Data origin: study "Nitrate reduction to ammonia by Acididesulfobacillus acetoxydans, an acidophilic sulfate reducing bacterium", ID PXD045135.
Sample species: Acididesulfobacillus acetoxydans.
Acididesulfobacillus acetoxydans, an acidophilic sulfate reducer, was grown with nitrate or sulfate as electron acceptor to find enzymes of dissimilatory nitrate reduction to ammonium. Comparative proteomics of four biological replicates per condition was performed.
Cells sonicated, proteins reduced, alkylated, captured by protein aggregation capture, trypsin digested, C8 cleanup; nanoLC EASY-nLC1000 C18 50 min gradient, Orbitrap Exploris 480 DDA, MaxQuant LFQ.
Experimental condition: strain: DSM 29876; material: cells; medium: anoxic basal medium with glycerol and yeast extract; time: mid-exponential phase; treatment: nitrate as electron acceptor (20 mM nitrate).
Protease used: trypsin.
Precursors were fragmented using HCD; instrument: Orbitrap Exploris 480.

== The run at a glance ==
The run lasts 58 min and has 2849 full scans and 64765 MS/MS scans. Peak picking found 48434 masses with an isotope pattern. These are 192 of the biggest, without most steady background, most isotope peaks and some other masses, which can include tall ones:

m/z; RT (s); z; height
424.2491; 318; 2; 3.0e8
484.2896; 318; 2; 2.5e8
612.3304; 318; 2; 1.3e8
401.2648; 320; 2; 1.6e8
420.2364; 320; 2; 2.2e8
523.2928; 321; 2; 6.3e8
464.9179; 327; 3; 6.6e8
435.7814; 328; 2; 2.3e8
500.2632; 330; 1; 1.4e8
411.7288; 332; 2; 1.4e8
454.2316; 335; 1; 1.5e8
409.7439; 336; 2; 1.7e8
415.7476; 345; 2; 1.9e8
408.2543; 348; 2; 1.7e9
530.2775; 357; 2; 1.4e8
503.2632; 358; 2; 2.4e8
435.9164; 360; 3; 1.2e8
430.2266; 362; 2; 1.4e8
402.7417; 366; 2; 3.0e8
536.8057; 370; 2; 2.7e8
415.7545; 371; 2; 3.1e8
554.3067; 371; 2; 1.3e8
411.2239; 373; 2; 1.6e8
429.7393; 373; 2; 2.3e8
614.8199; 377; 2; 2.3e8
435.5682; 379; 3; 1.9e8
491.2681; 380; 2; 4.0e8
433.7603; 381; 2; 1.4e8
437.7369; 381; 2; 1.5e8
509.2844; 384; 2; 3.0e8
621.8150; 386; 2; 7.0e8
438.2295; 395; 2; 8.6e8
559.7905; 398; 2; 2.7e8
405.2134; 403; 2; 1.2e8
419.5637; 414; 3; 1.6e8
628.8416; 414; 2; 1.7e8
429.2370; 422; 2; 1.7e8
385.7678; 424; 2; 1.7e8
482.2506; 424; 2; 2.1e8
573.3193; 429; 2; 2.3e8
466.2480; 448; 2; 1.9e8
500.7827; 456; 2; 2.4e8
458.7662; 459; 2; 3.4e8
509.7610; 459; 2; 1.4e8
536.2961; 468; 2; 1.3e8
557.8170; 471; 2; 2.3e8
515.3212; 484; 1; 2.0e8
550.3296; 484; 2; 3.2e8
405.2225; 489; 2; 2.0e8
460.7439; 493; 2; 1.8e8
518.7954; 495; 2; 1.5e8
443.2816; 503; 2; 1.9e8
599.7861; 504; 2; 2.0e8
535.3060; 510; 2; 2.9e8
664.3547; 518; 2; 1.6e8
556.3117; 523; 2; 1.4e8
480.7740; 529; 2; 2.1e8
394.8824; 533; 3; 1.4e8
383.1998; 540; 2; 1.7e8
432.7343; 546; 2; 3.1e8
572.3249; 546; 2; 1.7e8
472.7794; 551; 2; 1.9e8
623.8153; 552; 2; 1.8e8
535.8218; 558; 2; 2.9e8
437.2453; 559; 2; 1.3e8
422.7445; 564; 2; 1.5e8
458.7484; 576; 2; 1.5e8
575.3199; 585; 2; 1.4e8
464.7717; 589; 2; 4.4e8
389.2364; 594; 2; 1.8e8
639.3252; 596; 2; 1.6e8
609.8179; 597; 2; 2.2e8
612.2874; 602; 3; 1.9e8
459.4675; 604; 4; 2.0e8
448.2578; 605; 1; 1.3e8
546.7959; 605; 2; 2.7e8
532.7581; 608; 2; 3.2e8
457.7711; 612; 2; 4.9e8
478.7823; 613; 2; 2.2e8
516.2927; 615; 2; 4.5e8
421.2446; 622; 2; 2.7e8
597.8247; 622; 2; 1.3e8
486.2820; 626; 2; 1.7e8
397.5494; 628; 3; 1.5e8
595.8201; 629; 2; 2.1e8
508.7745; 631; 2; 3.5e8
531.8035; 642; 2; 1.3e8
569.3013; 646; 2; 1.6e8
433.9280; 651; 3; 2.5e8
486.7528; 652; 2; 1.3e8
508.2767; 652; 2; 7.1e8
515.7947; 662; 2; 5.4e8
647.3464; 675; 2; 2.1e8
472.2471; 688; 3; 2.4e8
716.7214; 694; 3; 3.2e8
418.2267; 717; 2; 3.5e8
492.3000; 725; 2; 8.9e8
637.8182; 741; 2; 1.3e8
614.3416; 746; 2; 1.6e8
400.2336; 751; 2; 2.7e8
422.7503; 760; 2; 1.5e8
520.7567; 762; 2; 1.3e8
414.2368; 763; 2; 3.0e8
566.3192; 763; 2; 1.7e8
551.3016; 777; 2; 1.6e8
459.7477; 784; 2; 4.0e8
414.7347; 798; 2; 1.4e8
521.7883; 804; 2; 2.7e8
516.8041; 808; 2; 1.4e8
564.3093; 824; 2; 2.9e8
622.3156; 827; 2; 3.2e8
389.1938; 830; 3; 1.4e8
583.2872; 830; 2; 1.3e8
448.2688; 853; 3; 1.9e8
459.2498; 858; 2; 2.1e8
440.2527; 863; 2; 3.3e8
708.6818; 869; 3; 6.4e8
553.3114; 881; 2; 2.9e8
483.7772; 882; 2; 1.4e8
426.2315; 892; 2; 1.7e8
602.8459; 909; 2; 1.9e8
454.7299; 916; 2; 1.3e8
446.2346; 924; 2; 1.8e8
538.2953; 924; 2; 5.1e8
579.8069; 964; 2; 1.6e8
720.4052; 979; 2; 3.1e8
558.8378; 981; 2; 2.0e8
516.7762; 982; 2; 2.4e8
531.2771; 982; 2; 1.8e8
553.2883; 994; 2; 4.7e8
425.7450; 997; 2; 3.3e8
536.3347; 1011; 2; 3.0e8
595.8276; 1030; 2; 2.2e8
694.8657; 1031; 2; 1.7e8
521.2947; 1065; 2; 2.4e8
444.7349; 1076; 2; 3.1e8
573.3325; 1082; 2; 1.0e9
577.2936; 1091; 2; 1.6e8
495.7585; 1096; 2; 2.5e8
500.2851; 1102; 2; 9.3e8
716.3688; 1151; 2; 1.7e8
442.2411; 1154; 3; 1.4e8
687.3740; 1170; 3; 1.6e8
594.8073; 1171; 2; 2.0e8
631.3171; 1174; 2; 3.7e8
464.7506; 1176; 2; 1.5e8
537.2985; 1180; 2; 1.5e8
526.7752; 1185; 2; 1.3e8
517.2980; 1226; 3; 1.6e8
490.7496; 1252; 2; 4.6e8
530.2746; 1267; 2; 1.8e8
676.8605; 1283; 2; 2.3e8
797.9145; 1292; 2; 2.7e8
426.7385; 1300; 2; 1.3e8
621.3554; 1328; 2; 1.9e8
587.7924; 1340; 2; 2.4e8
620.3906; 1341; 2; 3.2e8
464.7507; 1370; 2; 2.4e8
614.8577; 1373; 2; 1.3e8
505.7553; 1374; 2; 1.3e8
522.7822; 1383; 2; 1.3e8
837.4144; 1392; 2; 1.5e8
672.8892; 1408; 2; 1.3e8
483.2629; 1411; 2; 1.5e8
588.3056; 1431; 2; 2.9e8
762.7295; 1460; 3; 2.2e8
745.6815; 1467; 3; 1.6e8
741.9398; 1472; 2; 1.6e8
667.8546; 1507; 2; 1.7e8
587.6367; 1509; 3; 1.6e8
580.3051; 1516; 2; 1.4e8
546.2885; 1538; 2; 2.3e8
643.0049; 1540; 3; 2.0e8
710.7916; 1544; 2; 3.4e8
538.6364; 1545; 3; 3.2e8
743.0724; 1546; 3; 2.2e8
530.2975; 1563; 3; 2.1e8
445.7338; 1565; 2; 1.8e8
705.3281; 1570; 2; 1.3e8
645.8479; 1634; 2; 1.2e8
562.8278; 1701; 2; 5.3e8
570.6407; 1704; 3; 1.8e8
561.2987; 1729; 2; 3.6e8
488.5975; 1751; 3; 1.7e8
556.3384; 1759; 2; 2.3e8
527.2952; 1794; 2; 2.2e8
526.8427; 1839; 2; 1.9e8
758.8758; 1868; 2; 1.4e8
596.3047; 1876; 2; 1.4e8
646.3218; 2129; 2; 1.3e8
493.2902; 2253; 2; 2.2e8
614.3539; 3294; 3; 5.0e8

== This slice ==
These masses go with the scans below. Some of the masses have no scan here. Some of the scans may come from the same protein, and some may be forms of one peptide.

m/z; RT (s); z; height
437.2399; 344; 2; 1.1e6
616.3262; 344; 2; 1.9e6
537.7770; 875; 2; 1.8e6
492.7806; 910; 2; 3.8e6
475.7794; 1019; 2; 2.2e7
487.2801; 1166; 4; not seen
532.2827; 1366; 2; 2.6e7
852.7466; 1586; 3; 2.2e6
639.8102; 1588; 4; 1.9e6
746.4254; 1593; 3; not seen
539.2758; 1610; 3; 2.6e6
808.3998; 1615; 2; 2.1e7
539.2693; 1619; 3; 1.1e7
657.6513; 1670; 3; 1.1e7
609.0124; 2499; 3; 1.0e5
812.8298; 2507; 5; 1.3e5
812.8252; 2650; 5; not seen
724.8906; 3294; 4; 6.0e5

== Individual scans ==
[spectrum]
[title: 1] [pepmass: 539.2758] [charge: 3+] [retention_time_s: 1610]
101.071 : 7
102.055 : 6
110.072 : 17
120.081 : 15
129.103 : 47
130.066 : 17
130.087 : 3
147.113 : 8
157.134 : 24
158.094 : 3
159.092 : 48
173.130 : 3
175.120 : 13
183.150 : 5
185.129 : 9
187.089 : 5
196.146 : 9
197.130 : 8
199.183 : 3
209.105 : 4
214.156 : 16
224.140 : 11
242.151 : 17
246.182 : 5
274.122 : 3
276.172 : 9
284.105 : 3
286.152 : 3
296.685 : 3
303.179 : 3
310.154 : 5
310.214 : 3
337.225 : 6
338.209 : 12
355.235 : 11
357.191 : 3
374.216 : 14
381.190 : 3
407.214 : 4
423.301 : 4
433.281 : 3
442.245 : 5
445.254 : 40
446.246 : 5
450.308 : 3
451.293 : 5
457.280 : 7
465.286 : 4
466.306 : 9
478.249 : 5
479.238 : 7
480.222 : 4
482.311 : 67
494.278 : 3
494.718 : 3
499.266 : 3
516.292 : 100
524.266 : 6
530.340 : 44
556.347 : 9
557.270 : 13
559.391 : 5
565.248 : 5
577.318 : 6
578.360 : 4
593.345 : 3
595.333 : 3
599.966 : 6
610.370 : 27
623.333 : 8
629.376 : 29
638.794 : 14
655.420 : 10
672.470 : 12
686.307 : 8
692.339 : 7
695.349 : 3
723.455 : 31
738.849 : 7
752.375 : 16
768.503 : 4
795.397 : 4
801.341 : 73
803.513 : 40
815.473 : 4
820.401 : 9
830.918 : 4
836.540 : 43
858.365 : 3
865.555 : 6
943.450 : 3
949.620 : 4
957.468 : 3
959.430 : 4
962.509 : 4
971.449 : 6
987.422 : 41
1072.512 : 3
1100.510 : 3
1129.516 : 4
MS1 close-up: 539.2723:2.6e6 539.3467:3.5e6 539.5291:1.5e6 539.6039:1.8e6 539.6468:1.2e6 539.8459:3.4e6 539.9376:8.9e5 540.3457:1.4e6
What each peak is:
* 101.07 = immonium Q
* 102.06 = immonium E
* 158.09 = y_1-NH3+
* 159.09 = immonium W
* 175.12 = y_1+
* 286.15 = y_2-NH3+
* 303.18 = y_2+
* 357.19 = y_3-NH3+
* 374.22 = y_3+
* 442.25 = b_4+
* 445.25 = y_4+
* 499.27 = y_5-NH3+
* 516.29 = y_5+
* 557.27 = b_5+
* 629.38 = y_6+
* 801.34 = b_7+
* 959.43 = a_8+
* 987.42 = b_8+
* 1072.51 = a_9+
* 1100.51 = b_9+
Candidate peptides:
* RDGLDEDWLAAAQR | 0.90
Apparently also in the isolation window: ALATHALSIFGDHQDVMATR (4+, m/z 539.28): b_2+ 185.13, y_4+ 478.25, b_5+ 494.28, y_5+ 577.32, y_6+ 692.34, y_7+ 820.40, y_8+ 957.47, y_10+ 1129.52

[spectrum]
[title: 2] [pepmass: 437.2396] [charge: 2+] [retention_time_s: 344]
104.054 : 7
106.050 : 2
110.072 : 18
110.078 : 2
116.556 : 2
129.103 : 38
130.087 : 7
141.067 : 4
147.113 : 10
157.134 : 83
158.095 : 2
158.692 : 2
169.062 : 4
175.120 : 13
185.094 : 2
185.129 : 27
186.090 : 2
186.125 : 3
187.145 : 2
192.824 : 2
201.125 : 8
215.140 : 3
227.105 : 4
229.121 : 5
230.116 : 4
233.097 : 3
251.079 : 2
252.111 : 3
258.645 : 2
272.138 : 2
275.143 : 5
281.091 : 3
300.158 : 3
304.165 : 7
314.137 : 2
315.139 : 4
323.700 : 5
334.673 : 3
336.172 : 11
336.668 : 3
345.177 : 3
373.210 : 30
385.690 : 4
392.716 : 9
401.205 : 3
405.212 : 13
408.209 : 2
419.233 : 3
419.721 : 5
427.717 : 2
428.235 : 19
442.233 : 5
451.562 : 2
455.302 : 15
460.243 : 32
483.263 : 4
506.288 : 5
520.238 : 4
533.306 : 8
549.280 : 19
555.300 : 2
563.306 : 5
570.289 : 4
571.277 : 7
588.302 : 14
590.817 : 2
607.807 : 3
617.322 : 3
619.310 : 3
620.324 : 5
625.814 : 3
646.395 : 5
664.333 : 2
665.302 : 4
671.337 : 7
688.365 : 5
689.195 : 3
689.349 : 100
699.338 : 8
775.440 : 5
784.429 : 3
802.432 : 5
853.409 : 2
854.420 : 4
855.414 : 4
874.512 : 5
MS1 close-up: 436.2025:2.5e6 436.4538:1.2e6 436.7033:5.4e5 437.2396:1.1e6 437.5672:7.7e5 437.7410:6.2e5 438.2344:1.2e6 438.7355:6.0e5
What each peak is:
* 129.10 = y_1-H2O+
* 130.09 = y_1-NH3+
* 147.11 = y_1+
* 157.13 = a_2+
* 185.09 = SP internal
* 185.13 = b_2+
* 187.15 = LT-CO internal
* 215.14 = LT internal
* 227.11 = PE internal
* 230.12 = TQ internal
* 314.14 = SPE internal
* 336.17 = y_6-H2O++
* 336.67 = y_6-NH3++
* 345.18 = y_6++
* 373.21 = y_3+
* 392.72 = y_7-H2O++
* 428.24 = p-H2O++
* 442.23 = y_4-H2O+
* 460.24 = y_4+
* 483.26 = b_5-H2O+
* 570.29 = y_5-H2O+
* 571.28 = y_5-NH3+
* 588.30 = y_5+
* 671.34 = y_6-H2O+
* 689.35 = y_6+
* 784.43 = y_7-H2O+
* 802.43 = y_7+
Candidate peptides:
* ALTQSPEK | 0.99
Apparently also in the isolation window: ANNHVEIKTER (3+, m/z 437.57): y_1+ 175.12, b_2+ 186.09, y_2+ 304.17, y_3+ 405.21, y_4+ 533.31, y_5+ 646.40, b_6+ 665.30

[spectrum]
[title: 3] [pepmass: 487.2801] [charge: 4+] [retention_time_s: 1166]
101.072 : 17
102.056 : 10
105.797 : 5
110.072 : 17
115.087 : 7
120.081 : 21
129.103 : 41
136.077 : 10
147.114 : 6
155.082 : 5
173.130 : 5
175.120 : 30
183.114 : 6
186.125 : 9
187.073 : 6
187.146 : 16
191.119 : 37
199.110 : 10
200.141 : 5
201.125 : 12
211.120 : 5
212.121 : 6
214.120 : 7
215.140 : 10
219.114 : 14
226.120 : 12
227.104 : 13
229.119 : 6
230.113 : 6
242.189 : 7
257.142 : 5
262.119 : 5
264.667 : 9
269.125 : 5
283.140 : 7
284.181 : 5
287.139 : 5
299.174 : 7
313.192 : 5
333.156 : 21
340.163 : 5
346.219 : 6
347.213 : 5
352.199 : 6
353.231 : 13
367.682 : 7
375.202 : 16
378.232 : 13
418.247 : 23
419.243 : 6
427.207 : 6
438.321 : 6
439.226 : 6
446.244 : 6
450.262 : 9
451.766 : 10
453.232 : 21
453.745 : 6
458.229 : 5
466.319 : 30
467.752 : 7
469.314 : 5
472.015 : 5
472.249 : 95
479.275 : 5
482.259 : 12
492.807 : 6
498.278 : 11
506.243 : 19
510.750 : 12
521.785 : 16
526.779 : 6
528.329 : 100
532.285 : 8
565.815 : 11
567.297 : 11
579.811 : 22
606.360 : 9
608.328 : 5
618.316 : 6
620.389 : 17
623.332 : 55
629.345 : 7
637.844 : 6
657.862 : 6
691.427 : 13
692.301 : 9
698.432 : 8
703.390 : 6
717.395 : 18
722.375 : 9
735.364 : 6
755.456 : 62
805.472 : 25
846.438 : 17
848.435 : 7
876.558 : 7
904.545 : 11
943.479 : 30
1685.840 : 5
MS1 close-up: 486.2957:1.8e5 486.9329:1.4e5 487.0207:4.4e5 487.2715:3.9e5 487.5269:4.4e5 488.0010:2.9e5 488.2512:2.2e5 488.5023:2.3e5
What each peak is:
* 102.06 = immonium E
* 175.12 = y_1+
* 200.14 = y_3-NH3++
* 226.12 = PGA internal
* 340.16 = PGAN internal
* 346.22 = b_7++
* 353.23 = b_3+
* 438.32 = a_4+
* 466.32 = b_4+
* 472.25 = y_8++
* 521.79 = y_9++
* 606.36 = b_12-H2O++
* 620.39 = b_6+
* 691.43 = b_7+
* 717.40 = y_6+
* 805.47 = b_8+
* 846.44 = y_7+
* 904.55 = b_9+
* 943.48 = y_8+
Candidate peptides:
* RPVLPGANVVPEGDELKR | 0.99

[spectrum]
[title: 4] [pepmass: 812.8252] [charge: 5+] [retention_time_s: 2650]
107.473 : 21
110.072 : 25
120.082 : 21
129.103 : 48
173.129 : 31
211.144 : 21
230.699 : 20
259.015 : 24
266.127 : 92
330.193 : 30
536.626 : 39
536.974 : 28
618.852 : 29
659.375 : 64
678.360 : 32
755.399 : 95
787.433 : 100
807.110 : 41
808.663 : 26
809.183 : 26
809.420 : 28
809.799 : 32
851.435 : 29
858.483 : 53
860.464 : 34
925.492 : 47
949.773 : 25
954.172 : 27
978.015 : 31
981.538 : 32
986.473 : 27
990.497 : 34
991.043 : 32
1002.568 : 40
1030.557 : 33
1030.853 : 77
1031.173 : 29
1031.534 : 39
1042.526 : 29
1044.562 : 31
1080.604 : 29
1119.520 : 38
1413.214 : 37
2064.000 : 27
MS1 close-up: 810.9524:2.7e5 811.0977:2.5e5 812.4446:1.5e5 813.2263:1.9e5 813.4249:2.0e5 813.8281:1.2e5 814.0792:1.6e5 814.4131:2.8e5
What each peak is:
* 110.07 = immonium H
* 129.10 = y_1-H2O+
* 266.13 = b_2+
* 330.19 = y_6++
* 618.85 = b_11++
* 659.38 = y_6+
* 755.40 = b_14++
* 787.43 = y_8+
* 809.42 = p-NH3^5
* 858.48 = y_9+
* 860.46 = b_16++
* 981.54 = b_18++
Candidate peptides:
* HQPVARPHSLLTGDPLELKWGPNWEDDLAGAPETGKK | 0.60

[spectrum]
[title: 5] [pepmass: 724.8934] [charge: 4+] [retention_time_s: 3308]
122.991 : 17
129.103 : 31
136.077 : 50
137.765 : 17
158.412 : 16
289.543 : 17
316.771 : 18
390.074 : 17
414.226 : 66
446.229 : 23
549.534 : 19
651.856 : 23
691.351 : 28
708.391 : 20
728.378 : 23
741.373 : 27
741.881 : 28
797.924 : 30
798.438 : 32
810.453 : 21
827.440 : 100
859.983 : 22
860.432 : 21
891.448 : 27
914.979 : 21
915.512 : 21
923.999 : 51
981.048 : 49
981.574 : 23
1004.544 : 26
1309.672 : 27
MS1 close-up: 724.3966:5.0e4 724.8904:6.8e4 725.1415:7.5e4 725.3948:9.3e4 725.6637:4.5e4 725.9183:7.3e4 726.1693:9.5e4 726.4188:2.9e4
What each peak is:
* 129.10 = y_1-H2O+
* 136.08 = immonium Y
* 446.23 = b_7++
* 651.86 = b_11++
* 708.39 = b_12++
* 728.38 = b_6+
* 741.37 = y_14++
* 741.88 = y_14++ isotope
* 797.92 = y_15++
* 891.45 = b_7+
* 1004.54 = b_8+
* 1309.67 = y_12+
Candidate peptides:
* MRTPIEYLANLLTAGDTETVADVFKK | 0.60

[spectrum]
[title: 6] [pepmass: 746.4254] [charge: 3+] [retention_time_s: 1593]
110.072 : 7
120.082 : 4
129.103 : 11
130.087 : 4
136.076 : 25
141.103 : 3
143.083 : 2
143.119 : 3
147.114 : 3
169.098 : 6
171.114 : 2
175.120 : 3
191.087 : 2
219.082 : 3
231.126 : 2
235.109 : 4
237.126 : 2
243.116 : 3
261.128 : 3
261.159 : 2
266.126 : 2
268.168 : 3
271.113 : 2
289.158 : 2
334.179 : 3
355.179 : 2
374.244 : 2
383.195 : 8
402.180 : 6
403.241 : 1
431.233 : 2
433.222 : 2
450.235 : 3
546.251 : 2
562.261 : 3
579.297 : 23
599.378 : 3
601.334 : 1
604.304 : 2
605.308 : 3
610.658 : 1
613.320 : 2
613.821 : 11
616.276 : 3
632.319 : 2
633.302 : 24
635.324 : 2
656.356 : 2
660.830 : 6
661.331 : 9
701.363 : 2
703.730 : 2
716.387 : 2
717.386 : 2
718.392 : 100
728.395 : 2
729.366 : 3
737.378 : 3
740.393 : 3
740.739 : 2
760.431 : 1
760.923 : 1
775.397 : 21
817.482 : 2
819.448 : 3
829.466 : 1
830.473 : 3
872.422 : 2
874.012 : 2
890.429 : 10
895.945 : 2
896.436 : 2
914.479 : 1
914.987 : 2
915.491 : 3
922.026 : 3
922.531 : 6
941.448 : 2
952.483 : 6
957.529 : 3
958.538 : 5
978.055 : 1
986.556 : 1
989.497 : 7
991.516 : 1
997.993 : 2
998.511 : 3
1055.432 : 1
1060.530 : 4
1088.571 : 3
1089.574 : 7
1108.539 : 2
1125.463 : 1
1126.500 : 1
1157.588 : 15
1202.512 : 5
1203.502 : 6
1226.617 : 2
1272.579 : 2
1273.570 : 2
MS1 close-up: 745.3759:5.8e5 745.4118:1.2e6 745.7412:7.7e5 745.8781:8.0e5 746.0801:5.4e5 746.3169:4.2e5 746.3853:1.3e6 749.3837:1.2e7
What each peak is:
* 110.07 = immonium H
* 129.10 = y_1-H2O+
* 130.09 = y_1-NH3+
* 147.11 = y_1+
* 599.38 = y_5+
* 817.48 = b_7+
* 819.45 = b_15++
* 922.03 = y_17++
* 922.53 = y_17++ isotope
Candidate peptides:
* KHQPVARPHSLLTGDPLELK via the M+1 peak | 0.30

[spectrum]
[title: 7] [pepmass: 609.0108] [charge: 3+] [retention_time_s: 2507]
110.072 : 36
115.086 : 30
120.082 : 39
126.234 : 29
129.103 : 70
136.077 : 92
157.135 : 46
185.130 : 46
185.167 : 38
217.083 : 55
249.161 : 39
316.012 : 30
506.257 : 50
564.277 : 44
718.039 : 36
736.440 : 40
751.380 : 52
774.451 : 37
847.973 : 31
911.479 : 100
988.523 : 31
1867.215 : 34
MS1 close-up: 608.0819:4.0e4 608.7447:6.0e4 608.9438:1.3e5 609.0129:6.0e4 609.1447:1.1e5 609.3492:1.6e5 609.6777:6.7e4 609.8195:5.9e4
What each peak is:
* 110.07 = immonium H
* 120.08 = immonium F
* 136.08 = immonium Y
* 157.14 = a_2+
* 185.13 = b_2+
* 564.28 = y_4+
* 911.48 = y_7+
Candidate peptides:
* LAVEFGLALPLHPEYR | 0.60

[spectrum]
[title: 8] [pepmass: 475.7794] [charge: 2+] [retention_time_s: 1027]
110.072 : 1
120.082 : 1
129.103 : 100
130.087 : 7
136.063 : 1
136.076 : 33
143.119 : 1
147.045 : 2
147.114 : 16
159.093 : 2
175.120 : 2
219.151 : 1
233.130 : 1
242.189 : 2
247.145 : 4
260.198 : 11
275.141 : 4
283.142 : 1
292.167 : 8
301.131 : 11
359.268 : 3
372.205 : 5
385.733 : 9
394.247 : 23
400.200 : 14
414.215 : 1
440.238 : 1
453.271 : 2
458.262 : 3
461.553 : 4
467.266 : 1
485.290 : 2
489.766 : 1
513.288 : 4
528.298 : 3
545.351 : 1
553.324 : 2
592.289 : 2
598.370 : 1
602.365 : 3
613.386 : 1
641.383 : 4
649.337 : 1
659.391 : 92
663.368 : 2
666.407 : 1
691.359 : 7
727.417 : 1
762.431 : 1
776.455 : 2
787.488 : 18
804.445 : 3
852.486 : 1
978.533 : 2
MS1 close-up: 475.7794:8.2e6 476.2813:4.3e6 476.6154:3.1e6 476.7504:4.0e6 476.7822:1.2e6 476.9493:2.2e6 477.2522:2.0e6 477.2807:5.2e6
What each peak is:
* 129.10 = y_1-H2O+
* 130.09 = y_1-NH3+
* 136.08 = immonium Y
* 147.11 = y_1+
* 159.09 = immonium W
* 242.19 = y_2-H2O+
* 260.20 = y_2+
* 275.14 = b_2-NH3+
* 292.17 = b_2+
* 301.13 = GGW internal
* 359.27 = y_3+
* 385.73 = y_7-NH3++
* 394.25 = y_7++
* 400.20 = GGWV internal
* 467.27 = p-NH3++
* 545.35 = y_4+
* 592.29 = b_5+
* 602.37 = y_5+
* 659.39 = y_6+
* 663.37 = a_6+
* 691.36 = b_6+
* 776.46 = a_7+
* 787.49 = y_7+
* 804.45 = b_7+
Candidate peptides:
* YKGGWVLK | 0.99
Apparently also in the isolation window: GIVHGAGGLLLQHR (3+, m/z 476.61): y_1+ 175.12, y_3+ 440.24, y_4+ 553.32, y_5+ 666.41, b_9+ 762.43

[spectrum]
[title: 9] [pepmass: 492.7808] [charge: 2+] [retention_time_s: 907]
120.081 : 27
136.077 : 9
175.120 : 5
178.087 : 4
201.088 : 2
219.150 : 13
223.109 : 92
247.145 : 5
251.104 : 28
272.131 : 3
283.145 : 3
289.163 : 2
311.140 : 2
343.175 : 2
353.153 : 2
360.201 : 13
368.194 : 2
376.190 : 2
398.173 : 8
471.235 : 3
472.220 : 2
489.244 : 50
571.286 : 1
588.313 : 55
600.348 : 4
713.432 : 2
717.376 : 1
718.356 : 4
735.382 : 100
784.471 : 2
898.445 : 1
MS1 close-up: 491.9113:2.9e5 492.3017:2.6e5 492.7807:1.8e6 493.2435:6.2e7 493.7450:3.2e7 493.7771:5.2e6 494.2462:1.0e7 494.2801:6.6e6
What each peak is:
* 175.12 = y_1+
* 201.09 = b_2+
* 600.35 = y_6+
* 713.43 = y_7+
* 784.47 = y_8+
Candidate peptides:
* AEALSAGPLR | 0.90
Apparently also in the isolation window: SYFVEANR (2+, m/z 493.24): b_2+ 251.10, y_2+ 289.16, y_3+ 360.20, b_3+ 398.17, y_4+ 489.24, y_5+ 588.31, y_6+ 735.38, y_7+ 898.45

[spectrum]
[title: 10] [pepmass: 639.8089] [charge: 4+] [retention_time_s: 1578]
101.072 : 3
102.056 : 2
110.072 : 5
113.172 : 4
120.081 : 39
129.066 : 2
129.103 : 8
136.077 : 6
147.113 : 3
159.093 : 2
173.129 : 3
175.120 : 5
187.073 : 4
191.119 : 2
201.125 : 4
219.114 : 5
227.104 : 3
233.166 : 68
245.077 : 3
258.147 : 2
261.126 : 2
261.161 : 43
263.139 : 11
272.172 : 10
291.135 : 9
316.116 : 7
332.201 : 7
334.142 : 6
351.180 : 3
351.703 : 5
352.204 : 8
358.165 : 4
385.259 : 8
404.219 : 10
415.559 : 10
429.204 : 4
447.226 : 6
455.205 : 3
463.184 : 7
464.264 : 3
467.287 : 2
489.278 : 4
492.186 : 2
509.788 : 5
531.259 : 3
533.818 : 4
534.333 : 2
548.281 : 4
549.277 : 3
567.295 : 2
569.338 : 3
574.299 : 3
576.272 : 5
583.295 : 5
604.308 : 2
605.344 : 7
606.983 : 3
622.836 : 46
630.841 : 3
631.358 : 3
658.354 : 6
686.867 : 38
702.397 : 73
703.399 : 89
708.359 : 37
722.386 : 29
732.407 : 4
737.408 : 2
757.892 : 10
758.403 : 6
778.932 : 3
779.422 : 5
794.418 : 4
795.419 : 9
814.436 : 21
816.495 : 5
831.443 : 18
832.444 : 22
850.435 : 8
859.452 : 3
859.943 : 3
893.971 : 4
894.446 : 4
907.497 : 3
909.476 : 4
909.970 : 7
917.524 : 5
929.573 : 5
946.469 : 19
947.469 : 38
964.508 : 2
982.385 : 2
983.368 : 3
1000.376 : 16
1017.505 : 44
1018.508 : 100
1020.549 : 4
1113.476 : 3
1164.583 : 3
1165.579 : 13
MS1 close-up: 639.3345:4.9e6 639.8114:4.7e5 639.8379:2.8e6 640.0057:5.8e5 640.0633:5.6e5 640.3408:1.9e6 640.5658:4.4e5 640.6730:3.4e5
What each peak is:
* 102.06 = immonium E
* 159.09 = immonium W
* 175.12 = y_1+
* 415.56 = y_11+++
* 455.21 = b_4+
* 489.28 = y_4+
* 509.79 = y_9++
* 604.31 = y_5+
* 622.84 = y_11++
* 658.35 = y_12++
* 686.87 = y_13++
* 722.39 = y_14++
* 732.41 = y_6+
* 778.93 = y_15++
* 917.52 = y_8+
* 982.39 = b_8-H2O+
* 983.37 = b_8-NH3+
* 1000.38 = b_8+
* 1113.48 = b_9+
Candidate peptides:
* WGPNWEDDLAGAPETGKKDSNLR | 0.99
Apparently also in the isolation window: LFADEPGYLPR (2+, m/z 639.33): b_2+ 261.16, y_2+ 272.17, b_3+ 332.20, y_3+ 385.26, b_4+ 447.23, b_5+ 576.27, y_5+ 605.34, y_6+ 702.40, y_7+ 831.44, y_8+ 946.47, y_9+ 1017.51

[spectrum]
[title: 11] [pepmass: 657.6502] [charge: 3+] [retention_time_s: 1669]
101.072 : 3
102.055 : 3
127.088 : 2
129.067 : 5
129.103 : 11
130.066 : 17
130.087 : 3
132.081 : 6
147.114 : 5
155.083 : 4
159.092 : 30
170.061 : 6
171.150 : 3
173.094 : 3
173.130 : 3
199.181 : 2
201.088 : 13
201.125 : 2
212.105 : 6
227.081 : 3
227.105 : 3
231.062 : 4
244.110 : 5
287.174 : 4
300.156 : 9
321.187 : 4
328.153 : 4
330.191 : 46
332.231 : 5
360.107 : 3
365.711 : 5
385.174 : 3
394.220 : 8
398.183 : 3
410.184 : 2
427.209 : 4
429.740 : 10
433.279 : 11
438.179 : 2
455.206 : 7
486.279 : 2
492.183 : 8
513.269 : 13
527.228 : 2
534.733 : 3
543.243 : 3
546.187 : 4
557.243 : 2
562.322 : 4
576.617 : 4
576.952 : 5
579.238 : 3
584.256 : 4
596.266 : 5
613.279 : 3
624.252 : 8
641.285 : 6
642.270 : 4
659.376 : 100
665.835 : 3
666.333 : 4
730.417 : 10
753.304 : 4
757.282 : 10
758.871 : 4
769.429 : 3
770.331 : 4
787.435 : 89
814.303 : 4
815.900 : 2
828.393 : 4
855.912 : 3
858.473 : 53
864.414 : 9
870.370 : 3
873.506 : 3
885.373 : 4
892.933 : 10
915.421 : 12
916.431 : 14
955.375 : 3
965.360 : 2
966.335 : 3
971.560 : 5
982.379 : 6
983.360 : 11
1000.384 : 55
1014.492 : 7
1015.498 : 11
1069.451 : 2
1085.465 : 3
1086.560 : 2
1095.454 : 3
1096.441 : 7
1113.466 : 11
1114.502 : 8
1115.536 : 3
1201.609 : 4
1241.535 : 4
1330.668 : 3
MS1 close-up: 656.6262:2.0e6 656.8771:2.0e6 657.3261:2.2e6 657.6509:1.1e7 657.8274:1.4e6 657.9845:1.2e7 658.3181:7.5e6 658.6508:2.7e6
Compared with scan 10, this peptide measures about 585.28 Da lighter. Shared peaks include scan 10's b_4+, b_8+ and b_9+. Shifted by that mass, divided by the ion's charge: scan 10's y_11++ to 330.19 (y_6++ here), y_12++ to 365.71 (y_7++ here), y_13++ to 394.22 (y_8++ here), y_14++ to 429.74 (y_9++ here).
What each peak is:
* 101.07 = AG-CO internal
* 102.06 = immonium E
* 127.09 = GP-CO internal
* 129.07 = AG internal
* 129.10 = y_1-H2O+
* 130.09 = y_1-NH3+
* 147.11 = y_1+
* 155.08 = GP internal
* 159.09 = immonium W
* 212.11 = PN internal
* 227.11 = PE internal
* 231.06 = DD internal
* 244.11 = b_2+
* 287.17 = TGK internal
* 321.19 = y_6-H2O++
* 328.15 = PET internal
* 330.19 = y_6++
* 332.23 = y_3+
* 360.11 = EDD internal
* 365.71 = y_7++
* 385.17 = PETG internal
* 394.22 = y_8++
* 398.18 = PNW internal
* 427.21 = a_4+
* 429.74 = y_9++
* 433.28 = y_4+
* 438.18 = b_4-NH3+
* 455.21 = b_4+
* 486.28 = y_10++
* 513.27 = PETGK internal
* 527.23 = PNWE internal
* 546.19 = WEDD internal
* 562.32 = y_5+
* 576.62 = y_16+++
* 576.95 = y_16+++ isotope
* 641.29 = b_5+
* 659.38 = y_6+
* 665.84 = y_13++
* 666.33 = y_13++ isotope
* 730.42 = y_7+
* 753.30 = b_6-NH3+
* 757.28 = PNWEDD internal
* 758.87 = y_14++
* 769.43 = y_8-H2O+
* 770.33 = b_6+
* 787.44 = y_8+
* 815.90 = y_15++
* 855.91 = y_16-NH3++
* 858.47 = y_9+
* 864.41 = y_16++
* 892.93 = y_17++
* 971.56 = y_10+
* 982.38 = b_8-H2O+
* 983.36 = b_8-NH3+
* 1000.38 = b_8+
* 1095.45 = b_9-H2O+
* 1096.44 = b_9-NH3+
* 1113.47 = b_9+
* 1201.61 = y_12+
* 1241.54 = b_11+
* 1330.67 = y_13+
Candidate peptides:
* WGPNWEDDLAGAPETGKK | 0.99
Apparently also in the isolation window: AEVVSYEDFVR (2+, m/z 657.33): b_2+ 201.09, b_3+ 300.16, y_6+ 828.39, y_7+ 915.42, y_8+ 1014.49

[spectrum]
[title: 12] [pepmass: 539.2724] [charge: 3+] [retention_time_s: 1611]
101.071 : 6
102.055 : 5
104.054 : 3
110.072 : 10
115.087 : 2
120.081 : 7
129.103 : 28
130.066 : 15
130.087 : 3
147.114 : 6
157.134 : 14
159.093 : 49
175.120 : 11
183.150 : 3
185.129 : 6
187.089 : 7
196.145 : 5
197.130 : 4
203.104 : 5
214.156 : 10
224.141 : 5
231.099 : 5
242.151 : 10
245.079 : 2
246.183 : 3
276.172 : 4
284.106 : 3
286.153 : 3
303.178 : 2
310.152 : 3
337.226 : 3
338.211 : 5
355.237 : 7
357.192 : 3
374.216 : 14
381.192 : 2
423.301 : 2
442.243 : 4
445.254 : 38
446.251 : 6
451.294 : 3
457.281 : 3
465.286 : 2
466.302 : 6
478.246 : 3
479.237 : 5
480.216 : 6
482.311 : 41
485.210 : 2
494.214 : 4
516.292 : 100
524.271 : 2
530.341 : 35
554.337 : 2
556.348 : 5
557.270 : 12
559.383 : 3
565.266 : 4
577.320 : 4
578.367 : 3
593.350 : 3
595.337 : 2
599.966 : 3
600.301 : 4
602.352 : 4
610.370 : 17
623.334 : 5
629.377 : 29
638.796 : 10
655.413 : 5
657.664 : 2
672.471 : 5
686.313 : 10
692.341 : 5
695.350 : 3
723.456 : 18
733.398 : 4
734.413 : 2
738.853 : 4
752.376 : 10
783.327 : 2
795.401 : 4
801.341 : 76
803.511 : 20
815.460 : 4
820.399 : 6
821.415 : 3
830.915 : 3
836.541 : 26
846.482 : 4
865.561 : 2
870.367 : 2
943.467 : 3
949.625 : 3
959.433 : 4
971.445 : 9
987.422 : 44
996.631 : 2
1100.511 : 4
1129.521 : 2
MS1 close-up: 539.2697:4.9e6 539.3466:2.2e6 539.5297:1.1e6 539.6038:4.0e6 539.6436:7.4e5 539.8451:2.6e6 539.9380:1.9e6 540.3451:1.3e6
Same precursor as scan 1 and at about the same time. Shared peaks include that scan's b_8+, b_9+, y_1+, y_2+, y_3+, y_4+, y_5+ and y_6+.
What each peak is:
* 101.07 = immonium Q
* 102.06 = immonium E
* 157.13 = LA-CO internal
* 159.09 = immonium W
* 175.12 = y_1+
* 185.13 = LA internal
* 245.08 = DE internal
* 286.15 = y_2-NH3+
* 303.18 = y_2+
* 357.19 = y_3-NH3+
* 374.22 = y_3+
* 442.24 = b_4+
* 445.25 = y_4+
* 485.21 = b_8-H2O++
* 494.21 = b_8++
* 516.29 = y_5+
* 557.27 = b_5+
* 629.38 = y_6+
* 686.31 = b_6+
* 783.33 = b_7-H2O+
* 801.34 = b_7+
* 815.46 = y_7+
* 959.43 = a_8+
* 987.42 = b_8+
* 1100.51 = b_9+
Candidate peptides:
* RDGLDEDWLAAAQR | 0.99
Apparently also in the isolation window: QLLLQPPLR (2+, m/z 539.35): b_2+ 242.15, b_3+ 355.24, y_4+ 482.31, y_5+ 610.37, y_6+ 723.46, y_7+ 836.54, y_8+ 949.63

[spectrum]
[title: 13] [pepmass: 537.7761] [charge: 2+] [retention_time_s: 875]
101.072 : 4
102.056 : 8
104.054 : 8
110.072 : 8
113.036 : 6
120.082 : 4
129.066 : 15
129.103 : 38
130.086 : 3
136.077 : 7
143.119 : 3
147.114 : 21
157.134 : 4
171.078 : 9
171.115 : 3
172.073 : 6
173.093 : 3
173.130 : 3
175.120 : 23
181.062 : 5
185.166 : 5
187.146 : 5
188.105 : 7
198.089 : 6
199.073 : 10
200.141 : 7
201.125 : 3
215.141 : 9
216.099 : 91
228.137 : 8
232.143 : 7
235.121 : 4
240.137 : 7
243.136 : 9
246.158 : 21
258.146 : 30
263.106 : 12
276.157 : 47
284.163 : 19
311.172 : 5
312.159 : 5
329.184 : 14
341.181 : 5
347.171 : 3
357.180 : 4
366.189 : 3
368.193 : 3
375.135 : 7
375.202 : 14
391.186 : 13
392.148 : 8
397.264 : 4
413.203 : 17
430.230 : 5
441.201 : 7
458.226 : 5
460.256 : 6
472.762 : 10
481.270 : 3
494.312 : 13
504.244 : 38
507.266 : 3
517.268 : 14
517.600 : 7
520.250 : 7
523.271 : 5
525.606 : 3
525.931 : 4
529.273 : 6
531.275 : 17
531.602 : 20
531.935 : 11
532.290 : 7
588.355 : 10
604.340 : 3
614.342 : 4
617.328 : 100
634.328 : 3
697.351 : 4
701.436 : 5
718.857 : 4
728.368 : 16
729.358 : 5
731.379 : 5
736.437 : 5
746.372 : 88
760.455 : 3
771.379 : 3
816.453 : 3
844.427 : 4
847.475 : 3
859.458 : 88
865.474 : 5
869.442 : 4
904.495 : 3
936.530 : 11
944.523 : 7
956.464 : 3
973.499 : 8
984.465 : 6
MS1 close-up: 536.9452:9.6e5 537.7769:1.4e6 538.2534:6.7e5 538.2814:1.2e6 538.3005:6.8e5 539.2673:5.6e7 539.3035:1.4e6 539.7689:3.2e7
What each peak is:
* 102.06 = immonium E
* 175.12 = y_1+
* 188.11 = a_2+
* 198.09 = b_2-H2O+
* 199.07 = b_2-NH3+
* 200.14 = NL-CO internal
* 215.14 = LE-CO internal
* 216.10 = b_2+
* 228.14 = NL internal
* 243.14 = LE internal
* 246.16 = y_2+
* 311.17 = b_3-H2O+
* 312.16 = b_3-NH3+
* 329.18 = b_3+
* 357.18 = NLE internal
* 375.20 = y_3+
* 430.23 = y_7++
* 441.20 = b_4-NH3+
* 458.23 = b_4+
* 504.24 = y_4+
* 617.33 = y_5+
* 728.37 = y_6-H2O+
* 746.37 = y_6+
* 859.46 = y_7+
* 973.50 = y_8+
Candidate peptides:
* TNLELEEAR | 0.99

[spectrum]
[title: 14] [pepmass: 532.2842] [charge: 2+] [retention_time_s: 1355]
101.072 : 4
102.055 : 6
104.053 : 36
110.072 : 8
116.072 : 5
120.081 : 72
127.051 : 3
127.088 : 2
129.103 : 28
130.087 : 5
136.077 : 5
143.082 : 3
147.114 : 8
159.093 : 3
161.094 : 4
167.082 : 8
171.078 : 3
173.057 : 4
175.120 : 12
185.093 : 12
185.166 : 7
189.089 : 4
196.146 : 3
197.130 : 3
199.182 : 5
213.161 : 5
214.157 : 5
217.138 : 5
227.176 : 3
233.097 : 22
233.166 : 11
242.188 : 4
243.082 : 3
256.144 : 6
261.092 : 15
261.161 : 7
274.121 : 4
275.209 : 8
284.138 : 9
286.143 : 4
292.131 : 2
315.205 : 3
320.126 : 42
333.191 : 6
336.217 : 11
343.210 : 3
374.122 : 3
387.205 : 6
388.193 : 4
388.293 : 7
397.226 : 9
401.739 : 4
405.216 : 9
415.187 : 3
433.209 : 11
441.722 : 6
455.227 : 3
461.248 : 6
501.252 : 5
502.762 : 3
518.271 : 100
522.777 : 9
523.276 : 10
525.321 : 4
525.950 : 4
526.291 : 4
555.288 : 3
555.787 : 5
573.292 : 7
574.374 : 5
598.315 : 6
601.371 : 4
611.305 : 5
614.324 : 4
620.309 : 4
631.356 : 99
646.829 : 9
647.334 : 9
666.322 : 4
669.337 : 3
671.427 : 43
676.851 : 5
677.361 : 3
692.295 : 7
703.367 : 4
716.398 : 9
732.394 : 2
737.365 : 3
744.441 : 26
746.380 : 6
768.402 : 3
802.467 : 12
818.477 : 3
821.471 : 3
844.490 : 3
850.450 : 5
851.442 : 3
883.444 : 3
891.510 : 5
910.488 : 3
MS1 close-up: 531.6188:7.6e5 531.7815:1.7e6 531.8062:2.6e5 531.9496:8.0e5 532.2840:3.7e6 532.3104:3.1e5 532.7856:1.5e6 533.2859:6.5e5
What each peak is:
* 101.07 = immonium Q
* 120.08 = immonium F
* 173.06 = b_2+
* 175.12 = y_1+
* 199.18 = LL-CO internal
* 227.18 = LL internal
* 233.17 = FL-CO internal
* 261.16 = FL internal
* 292.13 = a_3+
* 320.13 = b_3+
* 333.19 = y_3+
* 405.22 = a_4+
* 433.21 = b_4+
* 461.25 = y_4+
* 518.27 = y_5+
* 523.28 = p-H2O++
* 614.32 = y_6-NH3+
* 631.36 = y_6+
* 744.44 = y_7+
* 891.51 = y_8+
Candidate peptides:
* GDFLLGQGTR | 0.99
Apparently also in the isolation window: EMMPWLKK (2+, m/z 531.78): y_1+ 147.11, b_2+ 261.09, y_2+ 275.21, y_3+ 388.29, y_4+ 574.37, y_5+ 671.43, y_6+ 802.47

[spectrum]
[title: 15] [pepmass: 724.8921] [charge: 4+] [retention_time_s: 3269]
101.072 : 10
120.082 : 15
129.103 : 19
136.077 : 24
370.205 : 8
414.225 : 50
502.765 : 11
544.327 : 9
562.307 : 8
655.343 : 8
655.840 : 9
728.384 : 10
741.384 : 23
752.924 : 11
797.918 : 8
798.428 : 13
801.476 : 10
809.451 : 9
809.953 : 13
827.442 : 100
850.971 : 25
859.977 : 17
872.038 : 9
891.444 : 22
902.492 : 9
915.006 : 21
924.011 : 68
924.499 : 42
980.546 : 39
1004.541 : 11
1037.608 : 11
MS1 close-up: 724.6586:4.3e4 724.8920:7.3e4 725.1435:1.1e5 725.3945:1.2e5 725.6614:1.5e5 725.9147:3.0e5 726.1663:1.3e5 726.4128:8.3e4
What each peak is:
* 120.08 = immonium F
* 129.10 = y_1-H2O+
* 136.08 = immonium Y
* 502.77 = b_8++
* 655.34 = y_12++
* 655.84 = y_12++ isotope
* 728.38 = b_6+
* 741.38 = y_14++
* 797.92 = y_15++
* 891.44 = b_7+
* 902.49 = y_17-H2O++
* 1004.54 = b_8+
Candidate peptides:
* MRTPIEYLANLLTAGDTETVADVFKK | 0.60

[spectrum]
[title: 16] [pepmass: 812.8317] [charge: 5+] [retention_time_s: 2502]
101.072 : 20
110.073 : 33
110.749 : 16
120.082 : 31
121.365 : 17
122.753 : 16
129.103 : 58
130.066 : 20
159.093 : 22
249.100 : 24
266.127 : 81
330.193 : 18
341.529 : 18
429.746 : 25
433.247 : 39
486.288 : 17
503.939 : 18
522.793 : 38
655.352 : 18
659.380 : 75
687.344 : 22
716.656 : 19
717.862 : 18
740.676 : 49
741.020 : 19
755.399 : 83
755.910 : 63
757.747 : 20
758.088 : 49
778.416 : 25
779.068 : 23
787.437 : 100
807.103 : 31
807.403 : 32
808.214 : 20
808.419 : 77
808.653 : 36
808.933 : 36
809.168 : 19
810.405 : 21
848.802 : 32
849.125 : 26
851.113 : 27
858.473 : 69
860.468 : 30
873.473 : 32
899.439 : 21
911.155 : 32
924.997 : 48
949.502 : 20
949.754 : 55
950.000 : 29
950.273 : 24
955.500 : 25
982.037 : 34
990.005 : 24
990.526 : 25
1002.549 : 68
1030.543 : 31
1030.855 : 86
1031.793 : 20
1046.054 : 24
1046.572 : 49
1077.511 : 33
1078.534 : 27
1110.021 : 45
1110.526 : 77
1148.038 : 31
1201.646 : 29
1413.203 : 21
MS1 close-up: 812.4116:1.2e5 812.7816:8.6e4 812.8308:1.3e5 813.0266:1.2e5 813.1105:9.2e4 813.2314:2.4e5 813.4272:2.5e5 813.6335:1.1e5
Relative to scan 11, the neutral mass is about 2089.19 Da heavier. Shared peaks include that scan's y_6+, y_6++, y_8+, y_9+, y_9++ and y_10++.
What each peak is:
* 101.07 = immonium Q
* 110.07 = immonium H
* 129.10 = y_1-H2O+
* 159.09 = immonium W
* 249.10 = b_2-NH3+
* 266.13 = b_2+
* 330.19 = y_6++
* 429.75 = y_9++
* 486.29 = y_10++
* 503.94 = b_14+++
* 659.38 = y_6+
* 755.40 = b_14++
* 778.42 = b_21+++
* 787.44 = y_8+
* 848.80 = b_23+++
* 851.11 = y_23+++
* 858.47 = y_9+
* 860.47 = b_16++
* 925.00 = b_17++
Candidate peptides:
* HQPVARPHSLLTGDPLELKWGPNWEDDLAGAPETGKK | 0.90

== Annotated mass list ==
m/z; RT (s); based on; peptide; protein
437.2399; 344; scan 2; ALTQSPEK; Nitrate reductase (A0A8S0VWC2)
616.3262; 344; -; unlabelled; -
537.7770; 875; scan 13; TNLELEEAR; Molybdopterin molybdenumtransferase (A0A8S0X148)
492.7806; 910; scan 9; AEALSAGPLR; Molybdopterin molybdenumtransferase (A0A8S0X148)
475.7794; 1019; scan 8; YKGGWVLK; Nitrate reductase (A0A8S0VWC2)
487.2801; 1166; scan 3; RPVLPGANVVPEGDELKR; Molybdopterin molybdenumtransferase (A0A8S0X148)
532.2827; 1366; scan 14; GDFLLGQGTR; Molybdopterin molybdenumtransferase (A0A8S0X148)
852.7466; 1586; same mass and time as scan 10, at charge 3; WGPNWEDDLAGAPETGKKDSNLR; Nitrate reductase (A0A8S0VWC2)
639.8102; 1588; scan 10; WGPNWEDDLAGAPETGKKDSNLR; Nitrate reductase (A0A8S0VWC2)
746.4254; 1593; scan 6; KHQPVARPHSLLTGDPLELK via the M+1 peak (only a guess); Nitrate reductase (A0A8S0VWC2), if the peptide is right
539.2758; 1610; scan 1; RDGLDEDWLAAAQR; Nitrate reductase (A0A8S0VWC2)
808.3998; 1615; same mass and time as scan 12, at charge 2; RDGLDEDWLAAAQR; Nitrate reductase (A0A8S0VWC2)
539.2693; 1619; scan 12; RDGLDEDWLAAAQR; Nitrate reductase (A0A8S0VWC2)
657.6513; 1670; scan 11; WGPNWEDDLAGAPETGKK; Nitrate reductase (A0A8S0VWC2)
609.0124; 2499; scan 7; LAVEFGLALPLHPEYR (uncertain); Nitrate reductase (A0A8S0VWC2), if the peptide is right
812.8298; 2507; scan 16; HQPVARPHSLLTGDPLELKWGPNWEDDLAGAPETGKK; Nitrate reductase (A0A8S0VWC2)
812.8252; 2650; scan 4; HQPVARPHSLLTGDPLELKWGPNWEDDLAGAPETGKK (uncertain); Nitrate reductase (A0A8S0VWC2), if the peptide is right
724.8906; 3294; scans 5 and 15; MRTPIEYLANLLTAGDTETVADVFKK (uncertain); Nitrate reductase (A0A8S0VWC2), if the peptide is right

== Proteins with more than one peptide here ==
- Scans 1, 2, 8, 10, 11, 12 and 16: 6 peptides of Nitrate reductase (DEACI_1356, A0A8S0VWC2). These scans cover residues 62-69, 110-117, 119-160 and 312-325 of its 481 residues. Scans 4, 5, 6, 7 and 15 may belong here too.
- Scans 3, 9, 13 and 14: 4 peptides of Molybdopterin molybdenumtransferase (DEACI_0233, A0A8S0X148). These scans cover residues 3-11, 61-70 and 125-152 of its 404 residues.